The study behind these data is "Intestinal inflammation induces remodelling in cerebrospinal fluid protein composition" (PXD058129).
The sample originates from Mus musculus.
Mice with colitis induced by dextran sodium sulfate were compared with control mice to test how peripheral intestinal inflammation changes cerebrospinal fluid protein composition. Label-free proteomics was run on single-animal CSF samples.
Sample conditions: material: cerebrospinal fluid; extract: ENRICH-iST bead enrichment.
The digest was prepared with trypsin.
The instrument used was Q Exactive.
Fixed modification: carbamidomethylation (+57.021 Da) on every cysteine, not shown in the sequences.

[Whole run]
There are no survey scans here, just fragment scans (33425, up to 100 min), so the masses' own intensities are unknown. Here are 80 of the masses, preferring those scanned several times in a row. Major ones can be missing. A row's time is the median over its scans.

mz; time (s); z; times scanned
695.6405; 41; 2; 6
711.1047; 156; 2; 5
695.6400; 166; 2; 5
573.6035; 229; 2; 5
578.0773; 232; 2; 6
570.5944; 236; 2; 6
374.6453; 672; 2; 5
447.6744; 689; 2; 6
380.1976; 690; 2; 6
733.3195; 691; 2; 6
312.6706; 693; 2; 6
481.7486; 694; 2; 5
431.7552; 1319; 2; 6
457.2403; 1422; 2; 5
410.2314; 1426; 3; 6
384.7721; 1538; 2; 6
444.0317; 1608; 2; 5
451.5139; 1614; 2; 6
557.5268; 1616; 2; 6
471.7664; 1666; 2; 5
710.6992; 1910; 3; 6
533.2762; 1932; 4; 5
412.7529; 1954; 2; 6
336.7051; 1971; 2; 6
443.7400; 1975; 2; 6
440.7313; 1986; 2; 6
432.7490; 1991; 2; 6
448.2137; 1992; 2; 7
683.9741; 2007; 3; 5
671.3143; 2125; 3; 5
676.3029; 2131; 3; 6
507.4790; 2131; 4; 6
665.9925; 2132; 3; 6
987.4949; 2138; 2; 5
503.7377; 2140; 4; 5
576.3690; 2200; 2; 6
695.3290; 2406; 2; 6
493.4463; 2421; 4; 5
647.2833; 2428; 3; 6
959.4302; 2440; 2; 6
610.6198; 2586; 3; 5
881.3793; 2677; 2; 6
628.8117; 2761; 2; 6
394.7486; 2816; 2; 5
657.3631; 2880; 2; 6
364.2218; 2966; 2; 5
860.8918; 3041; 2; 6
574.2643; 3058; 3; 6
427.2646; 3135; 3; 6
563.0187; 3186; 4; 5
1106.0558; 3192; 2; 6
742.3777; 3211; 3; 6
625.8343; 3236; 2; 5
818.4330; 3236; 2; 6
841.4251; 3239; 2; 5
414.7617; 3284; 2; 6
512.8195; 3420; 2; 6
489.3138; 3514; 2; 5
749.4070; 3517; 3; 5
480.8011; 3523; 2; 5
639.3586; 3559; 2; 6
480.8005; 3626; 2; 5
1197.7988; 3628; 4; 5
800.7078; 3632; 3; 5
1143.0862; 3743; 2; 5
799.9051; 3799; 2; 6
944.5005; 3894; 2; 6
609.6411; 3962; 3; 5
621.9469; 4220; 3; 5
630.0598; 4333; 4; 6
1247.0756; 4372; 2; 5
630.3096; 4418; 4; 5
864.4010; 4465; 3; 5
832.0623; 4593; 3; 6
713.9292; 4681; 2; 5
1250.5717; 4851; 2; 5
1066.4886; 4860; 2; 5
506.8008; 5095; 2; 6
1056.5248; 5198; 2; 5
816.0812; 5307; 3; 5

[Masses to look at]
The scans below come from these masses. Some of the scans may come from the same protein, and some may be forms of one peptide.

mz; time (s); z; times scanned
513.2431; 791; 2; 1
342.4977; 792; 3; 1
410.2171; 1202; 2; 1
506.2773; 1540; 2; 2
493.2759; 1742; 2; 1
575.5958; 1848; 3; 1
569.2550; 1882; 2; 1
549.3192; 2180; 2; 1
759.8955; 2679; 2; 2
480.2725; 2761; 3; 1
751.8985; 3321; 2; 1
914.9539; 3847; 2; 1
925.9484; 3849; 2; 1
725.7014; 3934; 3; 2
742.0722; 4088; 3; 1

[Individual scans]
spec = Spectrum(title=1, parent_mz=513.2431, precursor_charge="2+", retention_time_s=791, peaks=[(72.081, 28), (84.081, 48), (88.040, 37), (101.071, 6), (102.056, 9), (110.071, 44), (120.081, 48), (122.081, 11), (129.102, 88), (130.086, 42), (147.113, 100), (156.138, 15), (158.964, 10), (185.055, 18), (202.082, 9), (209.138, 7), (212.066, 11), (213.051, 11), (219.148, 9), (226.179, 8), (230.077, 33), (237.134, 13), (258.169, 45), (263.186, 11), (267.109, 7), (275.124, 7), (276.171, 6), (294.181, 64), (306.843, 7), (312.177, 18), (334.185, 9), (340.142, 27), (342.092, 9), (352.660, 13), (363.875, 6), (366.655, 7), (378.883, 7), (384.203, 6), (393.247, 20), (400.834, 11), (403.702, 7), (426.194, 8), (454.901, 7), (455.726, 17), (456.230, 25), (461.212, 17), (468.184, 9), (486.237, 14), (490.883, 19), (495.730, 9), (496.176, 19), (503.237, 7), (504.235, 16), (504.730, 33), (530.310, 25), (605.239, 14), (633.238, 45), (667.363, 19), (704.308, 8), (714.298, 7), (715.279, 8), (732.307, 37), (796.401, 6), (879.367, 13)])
Putative peptide: DNEHHVFK (almost certain)
What each peak is: y1 (147.113), y2 (294.181), y3 (393.247), y4 (530.310), y5 (667.363), y5^2+ (334.185), y6 (796.401), y7^2+ (455.726), b2 (230.077), b4 (496.176), b5 (633.238), b6 (732.307), b6^2+ (366.655), b7 (879.367), y1-18 (129.102), y1-17 (130.086), y2-18 (276.171), b2-18 (212.066), b2-17 (213.051), b3-17 (342.092), b6-18 (714.298), b6-17 (715.279), a1 (88.040), a2 (202.082), a4 (468.184), a5 (605.239), a6 (704.308), precursor-18^2+ (504.235), precursor-17^2+ (504.730), internal HV-28 (209.138), internal HV (237.134), internal EH (267.109), internal HH (275.124), internal HVF (384.203), internal EHHV (503.237), Imm-V (72.081), Imm-K-17 (84.081), Imm-E (102.056), Imm-H (110.071), Imm-F (120.081)

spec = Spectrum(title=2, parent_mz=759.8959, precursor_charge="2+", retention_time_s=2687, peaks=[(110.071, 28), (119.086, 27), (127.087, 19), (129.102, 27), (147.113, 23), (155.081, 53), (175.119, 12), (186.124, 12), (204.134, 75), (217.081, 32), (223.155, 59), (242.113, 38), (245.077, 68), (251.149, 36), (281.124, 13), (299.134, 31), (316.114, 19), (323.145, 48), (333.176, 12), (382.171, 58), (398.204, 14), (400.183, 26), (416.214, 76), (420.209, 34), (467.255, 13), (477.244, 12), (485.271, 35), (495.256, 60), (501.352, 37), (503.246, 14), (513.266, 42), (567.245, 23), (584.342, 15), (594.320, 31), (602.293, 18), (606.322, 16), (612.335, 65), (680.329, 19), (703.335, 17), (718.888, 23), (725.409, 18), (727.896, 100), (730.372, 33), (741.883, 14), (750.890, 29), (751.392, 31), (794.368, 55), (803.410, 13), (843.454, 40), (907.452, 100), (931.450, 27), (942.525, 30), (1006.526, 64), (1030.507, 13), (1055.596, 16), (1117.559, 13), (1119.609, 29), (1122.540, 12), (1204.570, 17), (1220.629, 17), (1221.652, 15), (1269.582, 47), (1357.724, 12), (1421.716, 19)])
Putative peptide: PGSGTLVINIM[Oxidation]SEGK (almost certain)
What each peak is: y1 (147.113), y2 (204.134), y3 (333.176), y4 (420.209), y5 (567.245), y6 (680.329), y7 (794.368), y8 (907.452), y9 (1006.526), y10 (1119.609), y14 (1421.716), b2 (155.081), b3 (242.113), b4 (299.134), b5 (400.183), b6 (513.266), b7 (612.335), b8 (725.409), y1-18 (129.102), y2-18 (186.124), y5-64 (503.246), y7-64 (730.372), y8-64 (843.454), y9-64 (942.525), y14-64 (1357.724), b4-18 (281.124), b5-18 (382.171), b6-18 (495.256), b7-18 (594.320), a2 (127.087), a6 (485.271), a7 (584.342), precursor-64^2+ (727.896), precursor-18^2+ (750.890), internal SE (217.081), precursor-18^2+ iso1 (751.392)

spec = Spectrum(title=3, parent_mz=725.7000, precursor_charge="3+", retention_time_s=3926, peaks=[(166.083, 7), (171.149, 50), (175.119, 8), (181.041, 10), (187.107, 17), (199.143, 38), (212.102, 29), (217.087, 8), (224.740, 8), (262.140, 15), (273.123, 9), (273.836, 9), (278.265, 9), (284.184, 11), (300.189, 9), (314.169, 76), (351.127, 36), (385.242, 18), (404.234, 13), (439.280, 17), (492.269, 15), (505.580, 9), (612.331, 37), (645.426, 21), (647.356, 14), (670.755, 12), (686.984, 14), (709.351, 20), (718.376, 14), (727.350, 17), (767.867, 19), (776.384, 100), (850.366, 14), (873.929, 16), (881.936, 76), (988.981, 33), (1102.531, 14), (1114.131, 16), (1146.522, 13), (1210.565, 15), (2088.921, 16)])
Putative peptide: VVDVPNPPFDLELTNQLDK and a sodium ion in place of a proton (+21.982 Da), position not fixed by the fragments (about even)
What each peak is: y2 (262.140), y6 (718.376), y13^2+ (776.384), y15^2+ (881.936), y17^2+ (988.981), b2 (199.143), b3 (314.169), b10 (1102.531), y13-17^2+ (767.867), a2 (171.149), internal PN (212.102)

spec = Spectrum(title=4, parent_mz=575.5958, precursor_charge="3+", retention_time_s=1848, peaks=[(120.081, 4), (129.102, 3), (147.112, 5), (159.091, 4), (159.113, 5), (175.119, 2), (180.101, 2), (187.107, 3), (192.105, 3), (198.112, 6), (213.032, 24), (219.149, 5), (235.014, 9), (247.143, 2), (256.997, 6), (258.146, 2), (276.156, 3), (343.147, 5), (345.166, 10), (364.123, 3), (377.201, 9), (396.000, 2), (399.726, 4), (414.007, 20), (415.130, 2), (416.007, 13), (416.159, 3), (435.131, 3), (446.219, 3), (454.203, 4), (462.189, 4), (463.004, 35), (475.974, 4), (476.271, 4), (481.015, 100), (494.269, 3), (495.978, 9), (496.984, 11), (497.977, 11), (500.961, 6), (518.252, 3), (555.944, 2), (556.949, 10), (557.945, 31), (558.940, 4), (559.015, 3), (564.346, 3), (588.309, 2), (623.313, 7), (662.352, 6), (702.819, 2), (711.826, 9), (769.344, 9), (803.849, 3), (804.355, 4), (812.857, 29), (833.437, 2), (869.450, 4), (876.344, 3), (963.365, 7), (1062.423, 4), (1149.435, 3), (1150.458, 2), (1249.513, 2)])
Putative peptide: VSDERSSDADWVTEK isolated at M+1 (almost certain)
What each peak is: y1 (147.112), y2 (276.156), y3 (377.201), y4 (476.271), y5 (662.352), y12^2+ (711.826), y13^2+ (769.344), y14^2+ (812.857), b2 (187.107), b10 (1062.423), y1-18 (129.102), y2-18 (258.146), y3-18^2+ (180.101), y12-18^2+ (702.819), y14-18^2+ (803.849), y14-17^2+ (804.355), a2 (159.113), Imm-W (159.091)

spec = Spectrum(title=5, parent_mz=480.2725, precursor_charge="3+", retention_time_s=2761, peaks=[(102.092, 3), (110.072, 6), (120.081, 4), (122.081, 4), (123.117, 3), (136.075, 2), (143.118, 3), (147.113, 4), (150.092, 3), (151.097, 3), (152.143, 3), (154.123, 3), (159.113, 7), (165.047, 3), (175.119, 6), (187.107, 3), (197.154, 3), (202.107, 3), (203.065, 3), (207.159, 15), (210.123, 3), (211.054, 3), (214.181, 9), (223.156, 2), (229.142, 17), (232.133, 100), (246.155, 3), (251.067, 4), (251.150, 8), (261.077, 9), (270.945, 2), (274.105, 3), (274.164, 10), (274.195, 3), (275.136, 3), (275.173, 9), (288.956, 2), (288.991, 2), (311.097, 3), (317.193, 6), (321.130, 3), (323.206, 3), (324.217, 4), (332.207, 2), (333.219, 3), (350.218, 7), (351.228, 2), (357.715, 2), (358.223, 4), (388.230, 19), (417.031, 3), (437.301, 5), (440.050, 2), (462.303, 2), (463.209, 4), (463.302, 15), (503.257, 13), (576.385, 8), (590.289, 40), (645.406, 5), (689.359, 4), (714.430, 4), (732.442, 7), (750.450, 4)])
Putative peptide: HLVLLSSVSDAAAR (almost certain)
What each peak is: y1 (175.119), y2 (246.155), y3 (317.193), y4 (388.230), y5 (503.257), y6 (590.289), y7 (689.359), b2 (251.150), b3 (350.218), b4 (463.302), b5 (576.385), b7 (750.450), b6-18 (645.406), b6-18^2+ (323.206), b7-18 (732.442), a2 (223.156), internal SDA (274.105), Imm-H (110.072)

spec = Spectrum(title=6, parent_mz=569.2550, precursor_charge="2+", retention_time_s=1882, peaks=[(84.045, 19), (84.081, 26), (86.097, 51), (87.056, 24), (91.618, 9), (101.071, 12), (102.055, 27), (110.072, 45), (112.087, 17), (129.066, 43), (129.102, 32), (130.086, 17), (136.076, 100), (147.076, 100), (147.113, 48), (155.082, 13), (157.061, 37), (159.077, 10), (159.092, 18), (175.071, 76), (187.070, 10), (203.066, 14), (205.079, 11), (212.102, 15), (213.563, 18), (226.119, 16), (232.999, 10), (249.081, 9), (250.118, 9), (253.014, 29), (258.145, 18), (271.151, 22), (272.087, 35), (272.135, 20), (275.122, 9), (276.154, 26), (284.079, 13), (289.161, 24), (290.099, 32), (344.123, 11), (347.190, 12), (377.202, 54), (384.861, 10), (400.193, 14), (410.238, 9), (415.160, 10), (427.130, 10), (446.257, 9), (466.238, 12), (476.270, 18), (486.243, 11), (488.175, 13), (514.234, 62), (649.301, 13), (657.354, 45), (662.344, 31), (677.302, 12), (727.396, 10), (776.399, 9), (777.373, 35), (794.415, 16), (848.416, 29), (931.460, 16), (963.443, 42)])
Putative peptide: SSDADWVTEK (almost certain)
What each peak is: y1 (147.113), y2 (276.154), y3 (377.202), y4 (476.270), y5 (662.344), y6 (777.373), y7 (848.416), y8 (963.443), b2 (175.071), b3 (290.099), y1-18 (129.102), y1-17 (130.086), y2-18 (258.145), b2-18 (157.061), b3-18 (272.087), a2 (147.076), internal DADW (488.175), Imm-E-18 (84.045), Imm-K-17 (84.081), Imm-E (102.055), Imm-W (159.092)

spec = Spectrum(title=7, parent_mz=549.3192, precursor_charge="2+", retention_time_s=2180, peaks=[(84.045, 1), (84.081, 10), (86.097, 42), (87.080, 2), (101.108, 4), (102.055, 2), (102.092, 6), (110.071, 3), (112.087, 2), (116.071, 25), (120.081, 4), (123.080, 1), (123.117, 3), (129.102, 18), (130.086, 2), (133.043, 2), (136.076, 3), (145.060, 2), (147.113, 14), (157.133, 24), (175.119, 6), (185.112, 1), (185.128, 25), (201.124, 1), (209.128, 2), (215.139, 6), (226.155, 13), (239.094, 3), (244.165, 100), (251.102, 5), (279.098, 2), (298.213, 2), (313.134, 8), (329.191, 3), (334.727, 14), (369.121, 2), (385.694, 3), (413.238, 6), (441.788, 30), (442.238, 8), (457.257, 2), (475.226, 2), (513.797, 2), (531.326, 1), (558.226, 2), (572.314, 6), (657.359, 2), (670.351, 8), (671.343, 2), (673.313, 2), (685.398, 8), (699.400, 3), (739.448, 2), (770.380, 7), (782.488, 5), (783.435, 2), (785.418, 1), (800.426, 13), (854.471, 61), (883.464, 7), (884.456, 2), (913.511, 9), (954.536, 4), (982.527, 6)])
Putative peptide: ALLDIGRDPK (almost certain)
What each peak is: y1 (147.113), y2 (244.165), y5 (572.314), y6 (685.398), y7 (800.426), y8 (913.511), y8^2+ (457.257), y9^2+ (513.797), b2 (185.128), b3 (298.213), b4 (413.238), b7 (739.448), b8 (854.471), y1-18 (129.102), y1-17 (130.086), y2-18 (226.155), a2 (157.133), internal DIGR (442.238), Imm-K-17 (84.081), Imm-L/I (86.097), Imm-K (101.108), Imm-R-17 (112.087)

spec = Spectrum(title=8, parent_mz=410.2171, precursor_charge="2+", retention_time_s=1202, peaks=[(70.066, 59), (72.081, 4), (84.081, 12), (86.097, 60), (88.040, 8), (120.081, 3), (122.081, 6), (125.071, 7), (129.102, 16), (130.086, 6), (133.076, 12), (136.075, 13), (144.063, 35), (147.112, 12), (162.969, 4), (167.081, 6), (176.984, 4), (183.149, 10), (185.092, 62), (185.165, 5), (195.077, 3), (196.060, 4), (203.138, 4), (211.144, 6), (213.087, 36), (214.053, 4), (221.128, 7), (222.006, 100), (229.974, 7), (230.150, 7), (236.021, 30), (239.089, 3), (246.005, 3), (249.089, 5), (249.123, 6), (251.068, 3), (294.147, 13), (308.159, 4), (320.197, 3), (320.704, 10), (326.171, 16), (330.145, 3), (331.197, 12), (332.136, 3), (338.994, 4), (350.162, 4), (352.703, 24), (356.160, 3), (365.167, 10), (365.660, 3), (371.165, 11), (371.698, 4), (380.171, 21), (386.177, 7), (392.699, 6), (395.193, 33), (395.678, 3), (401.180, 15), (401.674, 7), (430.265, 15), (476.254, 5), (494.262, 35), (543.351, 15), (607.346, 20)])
Putative peptide: DPLVTM[Oxidation]K (almost certain)
What each peak is: y1 (147.112), y2 (294.147), y3 (395.193), y4 (494.262), y5 (607.346), y6^2+ (352.703), b2 (213.087), b3 (326.171), y1-18 (129.102), y1-17 (130.086), y2-64 (230.150), y3-64 (331.197), y4-64 (430.265), y4-18 (476.254), y5-64 (543.351), y6-64^2+ (320.704), b2-18 (195.077), b3-18 (308.159), a1 (88.040), a2 (185.092), internal PL-28 (183.149), internal PL (211.144), internal TM[Oxidation] (249.089), Imm-P (70.066), Imm-V (72.081), Imm-K-17 (84.081), Imm-L/I (86.097)

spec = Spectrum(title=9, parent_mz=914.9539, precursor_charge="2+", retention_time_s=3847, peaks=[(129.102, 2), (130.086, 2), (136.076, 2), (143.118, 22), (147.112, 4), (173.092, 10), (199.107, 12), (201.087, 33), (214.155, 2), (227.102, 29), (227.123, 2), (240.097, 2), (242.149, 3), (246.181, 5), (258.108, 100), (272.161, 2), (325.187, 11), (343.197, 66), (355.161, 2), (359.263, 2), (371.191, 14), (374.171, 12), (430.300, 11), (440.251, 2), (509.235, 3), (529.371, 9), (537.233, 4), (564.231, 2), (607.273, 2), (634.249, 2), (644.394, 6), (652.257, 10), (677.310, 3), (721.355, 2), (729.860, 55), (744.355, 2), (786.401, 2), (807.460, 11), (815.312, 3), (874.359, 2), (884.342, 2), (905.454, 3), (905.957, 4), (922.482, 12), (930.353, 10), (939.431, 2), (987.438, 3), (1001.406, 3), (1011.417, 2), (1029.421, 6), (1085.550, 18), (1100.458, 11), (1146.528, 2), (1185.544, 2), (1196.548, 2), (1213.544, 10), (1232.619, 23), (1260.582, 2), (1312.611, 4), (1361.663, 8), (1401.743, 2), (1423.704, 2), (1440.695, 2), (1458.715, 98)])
Putative peptide: AEGIPEFYDYDVALVK (almost certain)
What each peak is: y1 (147.112), y2 (246.181), y3 (359.263), y4 (430.300), y5 (529.371), y6 (644.394), y7 (807.460), y8 (922.482), y9 (1085.550), y10 (1232.619), y11 (1361.663), y12 (1458.715), y12^2+ (729.860), y13^2+ (786.401), b2 (201.087), b3 (258.108), b4 (371.191), b7 (744.355), y1-18 (129.102), y1-17 (130.086), y8-17 (905.454), y12-18 (1440.695), b3-18 (240.097), a2 (173.092), a4 (343.197), internal PE-28 (199.107), internal PE (227.102), internal PEF (374.171), internal PEFY (537.233), internal PEFYD (652.257), Imm-Y (136.076)

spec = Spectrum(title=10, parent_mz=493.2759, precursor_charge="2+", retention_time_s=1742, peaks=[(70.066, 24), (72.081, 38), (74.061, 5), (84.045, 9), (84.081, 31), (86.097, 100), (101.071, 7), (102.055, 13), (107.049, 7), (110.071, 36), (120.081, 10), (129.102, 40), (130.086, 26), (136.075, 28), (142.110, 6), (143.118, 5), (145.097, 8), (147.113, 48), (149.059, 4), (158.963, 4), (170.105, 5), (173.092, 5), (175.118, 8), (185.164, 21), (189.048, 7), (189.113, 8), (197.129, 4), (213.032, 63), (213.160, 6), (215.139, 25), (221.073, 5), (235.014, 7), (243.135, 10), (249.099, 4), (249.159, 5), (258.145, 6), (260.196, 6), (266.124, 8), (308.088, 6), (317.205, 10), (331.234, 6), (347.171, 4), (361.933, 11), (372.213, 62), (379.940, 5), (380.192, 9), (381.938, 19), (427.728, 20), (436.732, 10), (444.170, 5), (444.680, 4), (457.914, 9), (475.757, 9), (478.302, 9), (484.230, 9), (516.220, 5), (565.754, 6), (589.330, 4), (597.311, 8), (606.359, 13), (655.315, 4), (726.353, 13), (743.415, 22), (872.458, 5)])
Putative peptide: LEHQFALK (almost certain)
What each peak is: y1 (147.113), y2 (260.196), y3 (331.234), y4 (478.302), y5 (606.359), y6 (743.415), y6^2+ (372.213), y7 (872.458), y7^2+ (436.732), b2 (243.135), b3 (380.192), b5 (655.315), b6 (726.353), y1-18 (129.102), y1-17 (130.086), y5-17 (589.330), y7-18^2+ (427.728), a2 (215.139), internal HQ (266.124), internal QFA (347.171), internal HQFA (484.230), Imm-E-18 (84.045), Imm-K-17 (84.081), Imm-L/I (86.097), Imm-Q (101.071), Imm-E (102.055), Imm-H (110.071), Imm-F (120.081)

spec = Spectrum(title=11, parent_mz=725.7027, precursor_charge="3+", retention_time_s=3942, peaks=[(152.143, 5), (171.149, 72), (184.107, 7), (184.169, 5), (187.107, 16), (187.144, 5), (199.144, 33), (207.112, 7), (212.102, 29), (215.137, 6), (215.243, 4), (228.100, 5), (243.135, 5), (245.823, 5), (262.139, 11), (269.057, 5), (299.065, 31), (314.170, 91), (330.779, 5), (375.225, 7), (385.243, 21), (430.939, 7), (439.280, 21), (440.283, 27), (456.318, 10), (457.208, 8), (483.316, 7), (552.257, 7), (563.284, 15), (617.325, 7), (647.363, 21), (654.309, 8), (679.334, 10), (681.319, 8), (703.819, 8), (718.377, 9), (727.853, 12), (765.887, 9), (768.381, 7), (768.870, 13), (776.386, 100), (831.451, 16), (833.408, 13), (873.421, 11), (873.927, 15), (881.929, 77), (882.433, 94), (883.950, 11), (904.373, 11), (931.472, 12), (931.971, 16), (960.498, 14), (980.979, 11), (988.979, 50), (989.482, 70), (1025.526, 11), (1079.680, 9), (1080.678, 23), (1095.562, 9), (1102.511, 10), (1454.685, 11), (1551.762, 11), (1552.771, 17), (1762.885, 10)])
Putative peptide: VVDVPNPPFDLELTNQLDK with a sodium ion in place of a proton (+21.982 Da); the site is not settled (highly likely)
What each peak is: y2 (262.139), y3 (375.225), y5 (617.325), y6 (718.377), y7 (831.451), y8 (960.498), y11^2+ (679.334), y12^2+ (727.853), y13 (1551.762), y13^2+ (776.386), y14^2+ (833.408), y15^2+ (881.929), y16^2+ (931.472), y17^2+ (988.979), b2 (199.144), b3 (314.170), b10 (1102.511), y4-18^2+ (243.135), y15-17^2+ (873.421), a2 (171.149), internal PN-28 (184.107), internal LT-28 (187.144), internal PN (212.102), internal LT (215.137), y15-17^2+ iso1 (873.927), y15^2+ iso1 (882.433), y16^2+ iso1 (931.971), y17^2+ iso1 (989.482), y13 iso1 (1552.771)

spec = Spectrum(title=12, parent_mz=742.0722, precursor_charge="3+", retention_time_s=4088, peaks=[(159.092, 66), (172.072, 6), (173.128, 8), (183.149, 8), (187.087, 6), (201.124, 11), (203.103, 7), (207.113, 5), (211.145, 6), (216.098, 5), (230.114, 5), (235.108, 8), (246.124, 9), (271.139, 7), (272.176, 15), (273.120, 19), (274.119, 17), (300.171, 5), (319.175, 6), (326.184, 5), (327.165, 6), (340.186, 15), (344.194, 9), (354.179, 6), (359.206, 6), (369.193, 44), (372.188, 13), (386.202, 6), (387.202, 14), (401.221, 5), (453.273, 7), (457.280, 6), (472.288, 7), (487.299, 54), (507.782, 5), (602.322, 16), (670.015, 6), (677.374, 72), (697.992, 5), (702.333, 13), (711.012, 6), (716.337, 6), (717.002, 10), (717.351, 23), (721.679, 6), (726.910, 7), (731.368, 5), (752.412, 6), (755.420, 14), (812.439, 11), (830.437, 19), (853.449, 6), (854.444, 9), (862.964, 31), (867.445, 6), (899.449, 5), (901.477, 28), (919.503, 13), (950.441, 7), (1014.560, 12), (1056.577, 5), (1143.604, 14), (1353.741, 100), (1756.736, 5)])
Putative peptide: ISWLTNGVPIEIALDDPSRK (almost certain)
What each peak is: y4 (487.299), y5 (602.322), y6 (717.351), y7 (830.437), y8 (901.477), y9 (1014.560), y9^2+ (507.782), y10 (1143.604), y12 (1353.741), y12^2+ (677.374), y13^2+ (726.910), y14^2+ (755.420), y15^2+ (812.439), y16^2+ (862.964), y17^2+ (919.503), b2 (201.124), b3 (387.202), b3-18 (369.193), b8-18 (853.449), b8-17 (854.444), a2 (173.128), a3 (359.206), internal NG (172.072), internal PI-28 (183.149), internal PI (211.145), internal TN (216.098), internal SW-28 (246.124), internal NGV (271.139), internal WL-28 (272.176), internal TNG (273.120), internal SW (274.119), internal WL (300.171), internal PIE (340.186), internal TNGV (372.188), internal LTNG (386.202), internal WLT (401.221), internal PIEI (453.273), Imm-W (159.092)

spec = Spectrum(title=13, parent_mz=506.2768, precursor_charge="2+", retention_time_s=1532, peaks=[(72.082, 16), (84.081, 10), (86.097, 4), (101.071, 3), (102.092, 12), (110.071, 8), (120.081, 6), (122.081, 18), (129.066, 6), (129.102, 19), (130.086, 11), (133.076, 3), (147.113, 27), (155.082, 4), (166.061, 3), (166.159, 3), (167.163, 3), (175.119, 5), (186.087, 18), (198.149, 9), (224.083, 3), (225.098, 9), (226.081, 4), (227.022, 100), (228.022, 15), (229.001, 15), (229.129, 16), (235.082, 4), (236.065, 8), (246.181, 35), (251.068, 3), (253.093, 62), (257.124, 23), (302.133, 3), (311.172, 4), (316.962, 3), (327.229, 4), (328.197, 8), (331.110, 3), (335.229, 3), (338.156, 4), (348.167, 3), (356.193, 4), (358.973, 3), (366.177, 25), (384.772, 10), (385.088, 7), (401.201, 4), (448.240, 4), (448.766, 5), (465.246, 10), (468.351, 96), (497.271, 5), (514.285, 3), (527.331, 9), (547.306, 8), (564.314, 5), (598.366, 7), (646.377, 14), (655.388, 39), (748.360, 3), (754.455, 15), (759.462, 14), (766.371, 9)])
Putative peptide: DHLVVSDVK (almost certain)
What each peak is: y1 (147.113), y2 (246.181), y4 (448.240), y5 (547.306), y6 (646.377), y7 (759.462), y8^2+ (448.766), b2 (253.093), b3 (366.177), b4 (465.246), b5 (564.314), b7 (766.371), y1-18 (129.102), y1-17 (130.086), b2-18 (235.082), b3-18 (348.167), b7-18 (748.360), a2 (225.098), precursor-18^2+ (497.271), internal VSD (302.133), internal VVSD (401.201), Imm-V (72.082), Imm-K-17 (84.081), Imm-L/I (86.097), Imm-H (110.071)

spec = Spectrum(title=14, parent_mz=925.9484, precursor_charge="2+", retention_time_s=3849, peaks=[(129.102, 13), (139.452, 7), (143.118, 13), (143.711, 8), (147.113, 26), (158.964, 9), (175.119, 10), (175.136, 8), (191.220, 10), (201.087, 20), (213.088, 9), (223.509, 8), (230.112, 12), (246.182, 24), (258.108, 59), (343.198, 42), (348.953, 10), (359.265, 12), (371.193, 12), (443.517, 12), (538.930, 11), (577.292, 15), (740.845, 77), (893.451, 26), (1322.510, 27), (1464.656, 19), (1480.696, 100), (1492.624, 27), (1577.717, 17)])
Putative peptide: AEGIPEFYDYDVALVK, carrying a sodium ion in place of a proton (+21.982 Da) at an undetermined site (about even)
What each peak is: y1 (147.113), y2 (246.182), y3 (359.265), y12 (1480.696), y12^2+ (740.845), b2 (201.087), b3 (258.108), b4 (371.193), b11 (1322.510), b13 (1492.624), y1-18 (129.102), a3 (230.112), a4 (343.198)

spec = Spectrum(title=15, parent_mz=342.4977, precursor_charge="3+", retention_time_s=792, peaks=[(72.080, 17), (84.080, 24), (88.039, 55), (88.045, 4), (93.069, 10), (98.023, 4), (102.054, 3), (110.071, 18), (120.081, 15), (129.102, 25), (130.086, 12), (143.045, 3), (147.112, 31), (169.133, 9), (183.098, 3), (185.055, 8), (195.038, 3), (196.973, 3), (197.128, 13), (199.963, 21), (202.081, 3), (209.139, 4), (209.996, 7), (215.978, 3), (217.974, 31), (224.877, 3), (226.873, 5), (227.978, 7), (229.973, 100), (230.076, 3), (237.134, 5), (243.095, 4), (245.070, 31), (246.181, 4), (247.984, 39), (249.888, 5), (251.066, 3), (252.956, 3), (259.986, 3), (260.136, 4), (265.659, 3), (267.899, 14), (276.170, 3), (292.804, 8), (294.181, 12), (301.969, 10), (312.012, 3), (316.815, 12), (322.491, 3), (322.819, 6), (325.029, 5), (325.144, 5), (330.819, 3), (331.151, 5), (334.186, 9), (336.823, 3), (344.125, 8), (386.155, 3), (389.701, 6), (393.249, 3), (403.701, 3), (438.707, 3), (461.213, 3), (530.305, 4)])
Same neutral mass as scan 1, at another charge and at about the same time. Shared peaks include scan 1's b2, y1, y2, y3, y4 and y5^2+.
Putative peptide: DNEHHVFK (almost certain)
What each peak is: y1 (147.112), y2 (294.181), y3 (393.249), y3^2+ (197.128), y4 (530.305), y4^2+ (265.659), y5^2+ (334.186), b2 (230.076), y1-18 (129.102), y1-17 (130.086), y2-18 (276.170), y6-18^2+ (389.701), a1 (88.039), a2 (202.081), precursor-17^3+ (336.823), Imm-V (72.080), Imm-K-17 (84.080), Imm-E (102.054), Imm-H (110.071), Imm-F (120.081)

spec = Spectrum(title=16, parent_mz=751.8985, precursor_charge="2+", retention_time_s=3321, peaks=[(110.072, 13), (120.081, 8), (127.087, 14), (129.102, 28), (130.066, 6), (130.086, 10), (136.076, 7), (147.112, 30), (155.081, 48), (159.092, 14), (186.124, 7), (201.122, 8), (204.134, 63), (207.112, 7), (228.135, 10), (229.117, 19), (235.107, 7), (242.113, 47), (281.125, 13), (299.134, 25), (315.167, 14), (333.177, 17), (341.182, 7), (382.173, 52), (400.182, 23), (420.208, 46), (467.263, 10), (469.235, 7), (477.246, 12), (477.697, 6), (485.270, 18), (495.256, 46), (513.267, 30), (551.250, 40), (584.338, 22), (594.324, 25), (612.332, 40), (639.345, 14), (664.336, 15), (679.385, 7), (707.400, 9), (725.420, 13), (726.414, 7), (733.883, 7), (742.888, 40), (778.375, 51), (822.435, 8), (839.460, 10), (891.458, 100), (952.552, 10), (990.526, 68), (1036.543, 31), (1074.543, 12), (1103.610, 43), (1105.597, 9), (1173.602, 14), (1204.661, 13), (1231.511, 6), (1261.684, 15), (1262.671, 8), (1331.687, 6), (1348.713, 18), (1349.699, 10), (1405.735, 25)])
Relative to scan 2, the neutral mass is about 15.99 Da lighter. Recurring here: that scan's b5, b6, b7, b8, y1, y2, y3 and y4. Shifted by that mass: that scan's y5 to 551.250, y6 to 664.336, y7 to 778.375, y8 to 891.458, y9 to 990.526.
Putative peptide: PGSGTLVINIMSEGK (almost certain)
What each peak is: y1 (147.112), y2 (204.134), y3 (333.177), y4 (420.208), y5 (551.250), y6 (664.336), y7 (778.375), y8 (891.458), y9 (990.526), y10 (1103.610), y11 (1204.661), y12 (1261.684), y13 (1348.713), y14 (1405.735), b2 (155.081), b3 (242.113), b4 (299.134), b5 (400.182), b6 (513.267), b7 (612.332), b8 (725.420), b9 (839.460), b10 (952.552), y1-18 (129.102), y1-17 (130.086), y2-18 (186.124), y3-18 (315.167), y13-17 (1331.687), b4-18 (281.125), b5-18 (382.173), b6-18 (495.256), b7-18 (594.324), b9-17 (822.435), a2 (127.087), a6 (485.270), a7 (584.338), precursor-18^2+ (742.888), internal IN (228.135)

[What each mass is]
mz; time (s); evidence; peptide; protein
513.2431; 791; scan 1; DNEHHVFK; Cfb
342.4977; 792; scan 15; DNEHHVFK; Cfb
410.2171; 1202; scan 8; DPLVTM[Oxidation]K; Nrcam
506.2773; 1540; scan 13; DHLVVSDVK; Nrcam
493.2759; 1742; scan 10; LEHQFALK; Man2b1
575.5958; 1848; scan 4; VSDERSSDADWVTEK isolated at M+1; Cfb
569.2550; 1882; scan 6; SSDADWVTEK; Cfb
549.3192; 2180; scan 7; ALLDIGRDPK; Cfb
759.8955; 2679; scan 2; PGSGTLVINIM[Oxidation]SEGK; Nrcam
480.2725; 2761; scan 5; HLVLLSSVSDAAAR; Man2b1
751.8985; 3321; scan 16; PGSGTLVINIMSEGK; Nrcam
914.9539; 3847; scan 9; AEGIPEFYDYDVALVK; Cfb
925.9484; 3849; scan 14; AEGIPEFYDYDVALVK with a sodium ion in place of a proton (+21.982 Da); the site is not settled (only a guess); Cfb, if the peptide is right
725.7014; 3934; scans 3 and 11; VVDVPNPPFDLELTNQLDK + a sodium ion in place of a proton (+21.982 Da) (site open); a variant or close relative of Nrcam
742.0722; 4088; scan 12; ISWLTNGVPIEIALDDPSRK; Nrcam

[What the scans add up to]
- Scans 1, 4, 6, 7, 9 and 15: 5 peptides of Complement factor B (Cfb, P04186). These scans cover residues 321-335, 404-413, 444-451 and 563-578 of its 761 residues. Scan 14 may belong here too.
- Scans 2, 8, 11, 12, 13 and 16: 5 peptides of Neuronal cell adhesion molecule (Nrcam, Q810U4) or of its close relatives. Scan 3 may belong here too.
- Scans 5 and 10: 2 peptides of Lysosomal alpha-mannosidase (Man2b1, O09159). These scans cover residues 843-856 and 918-925 of its 1013 residues.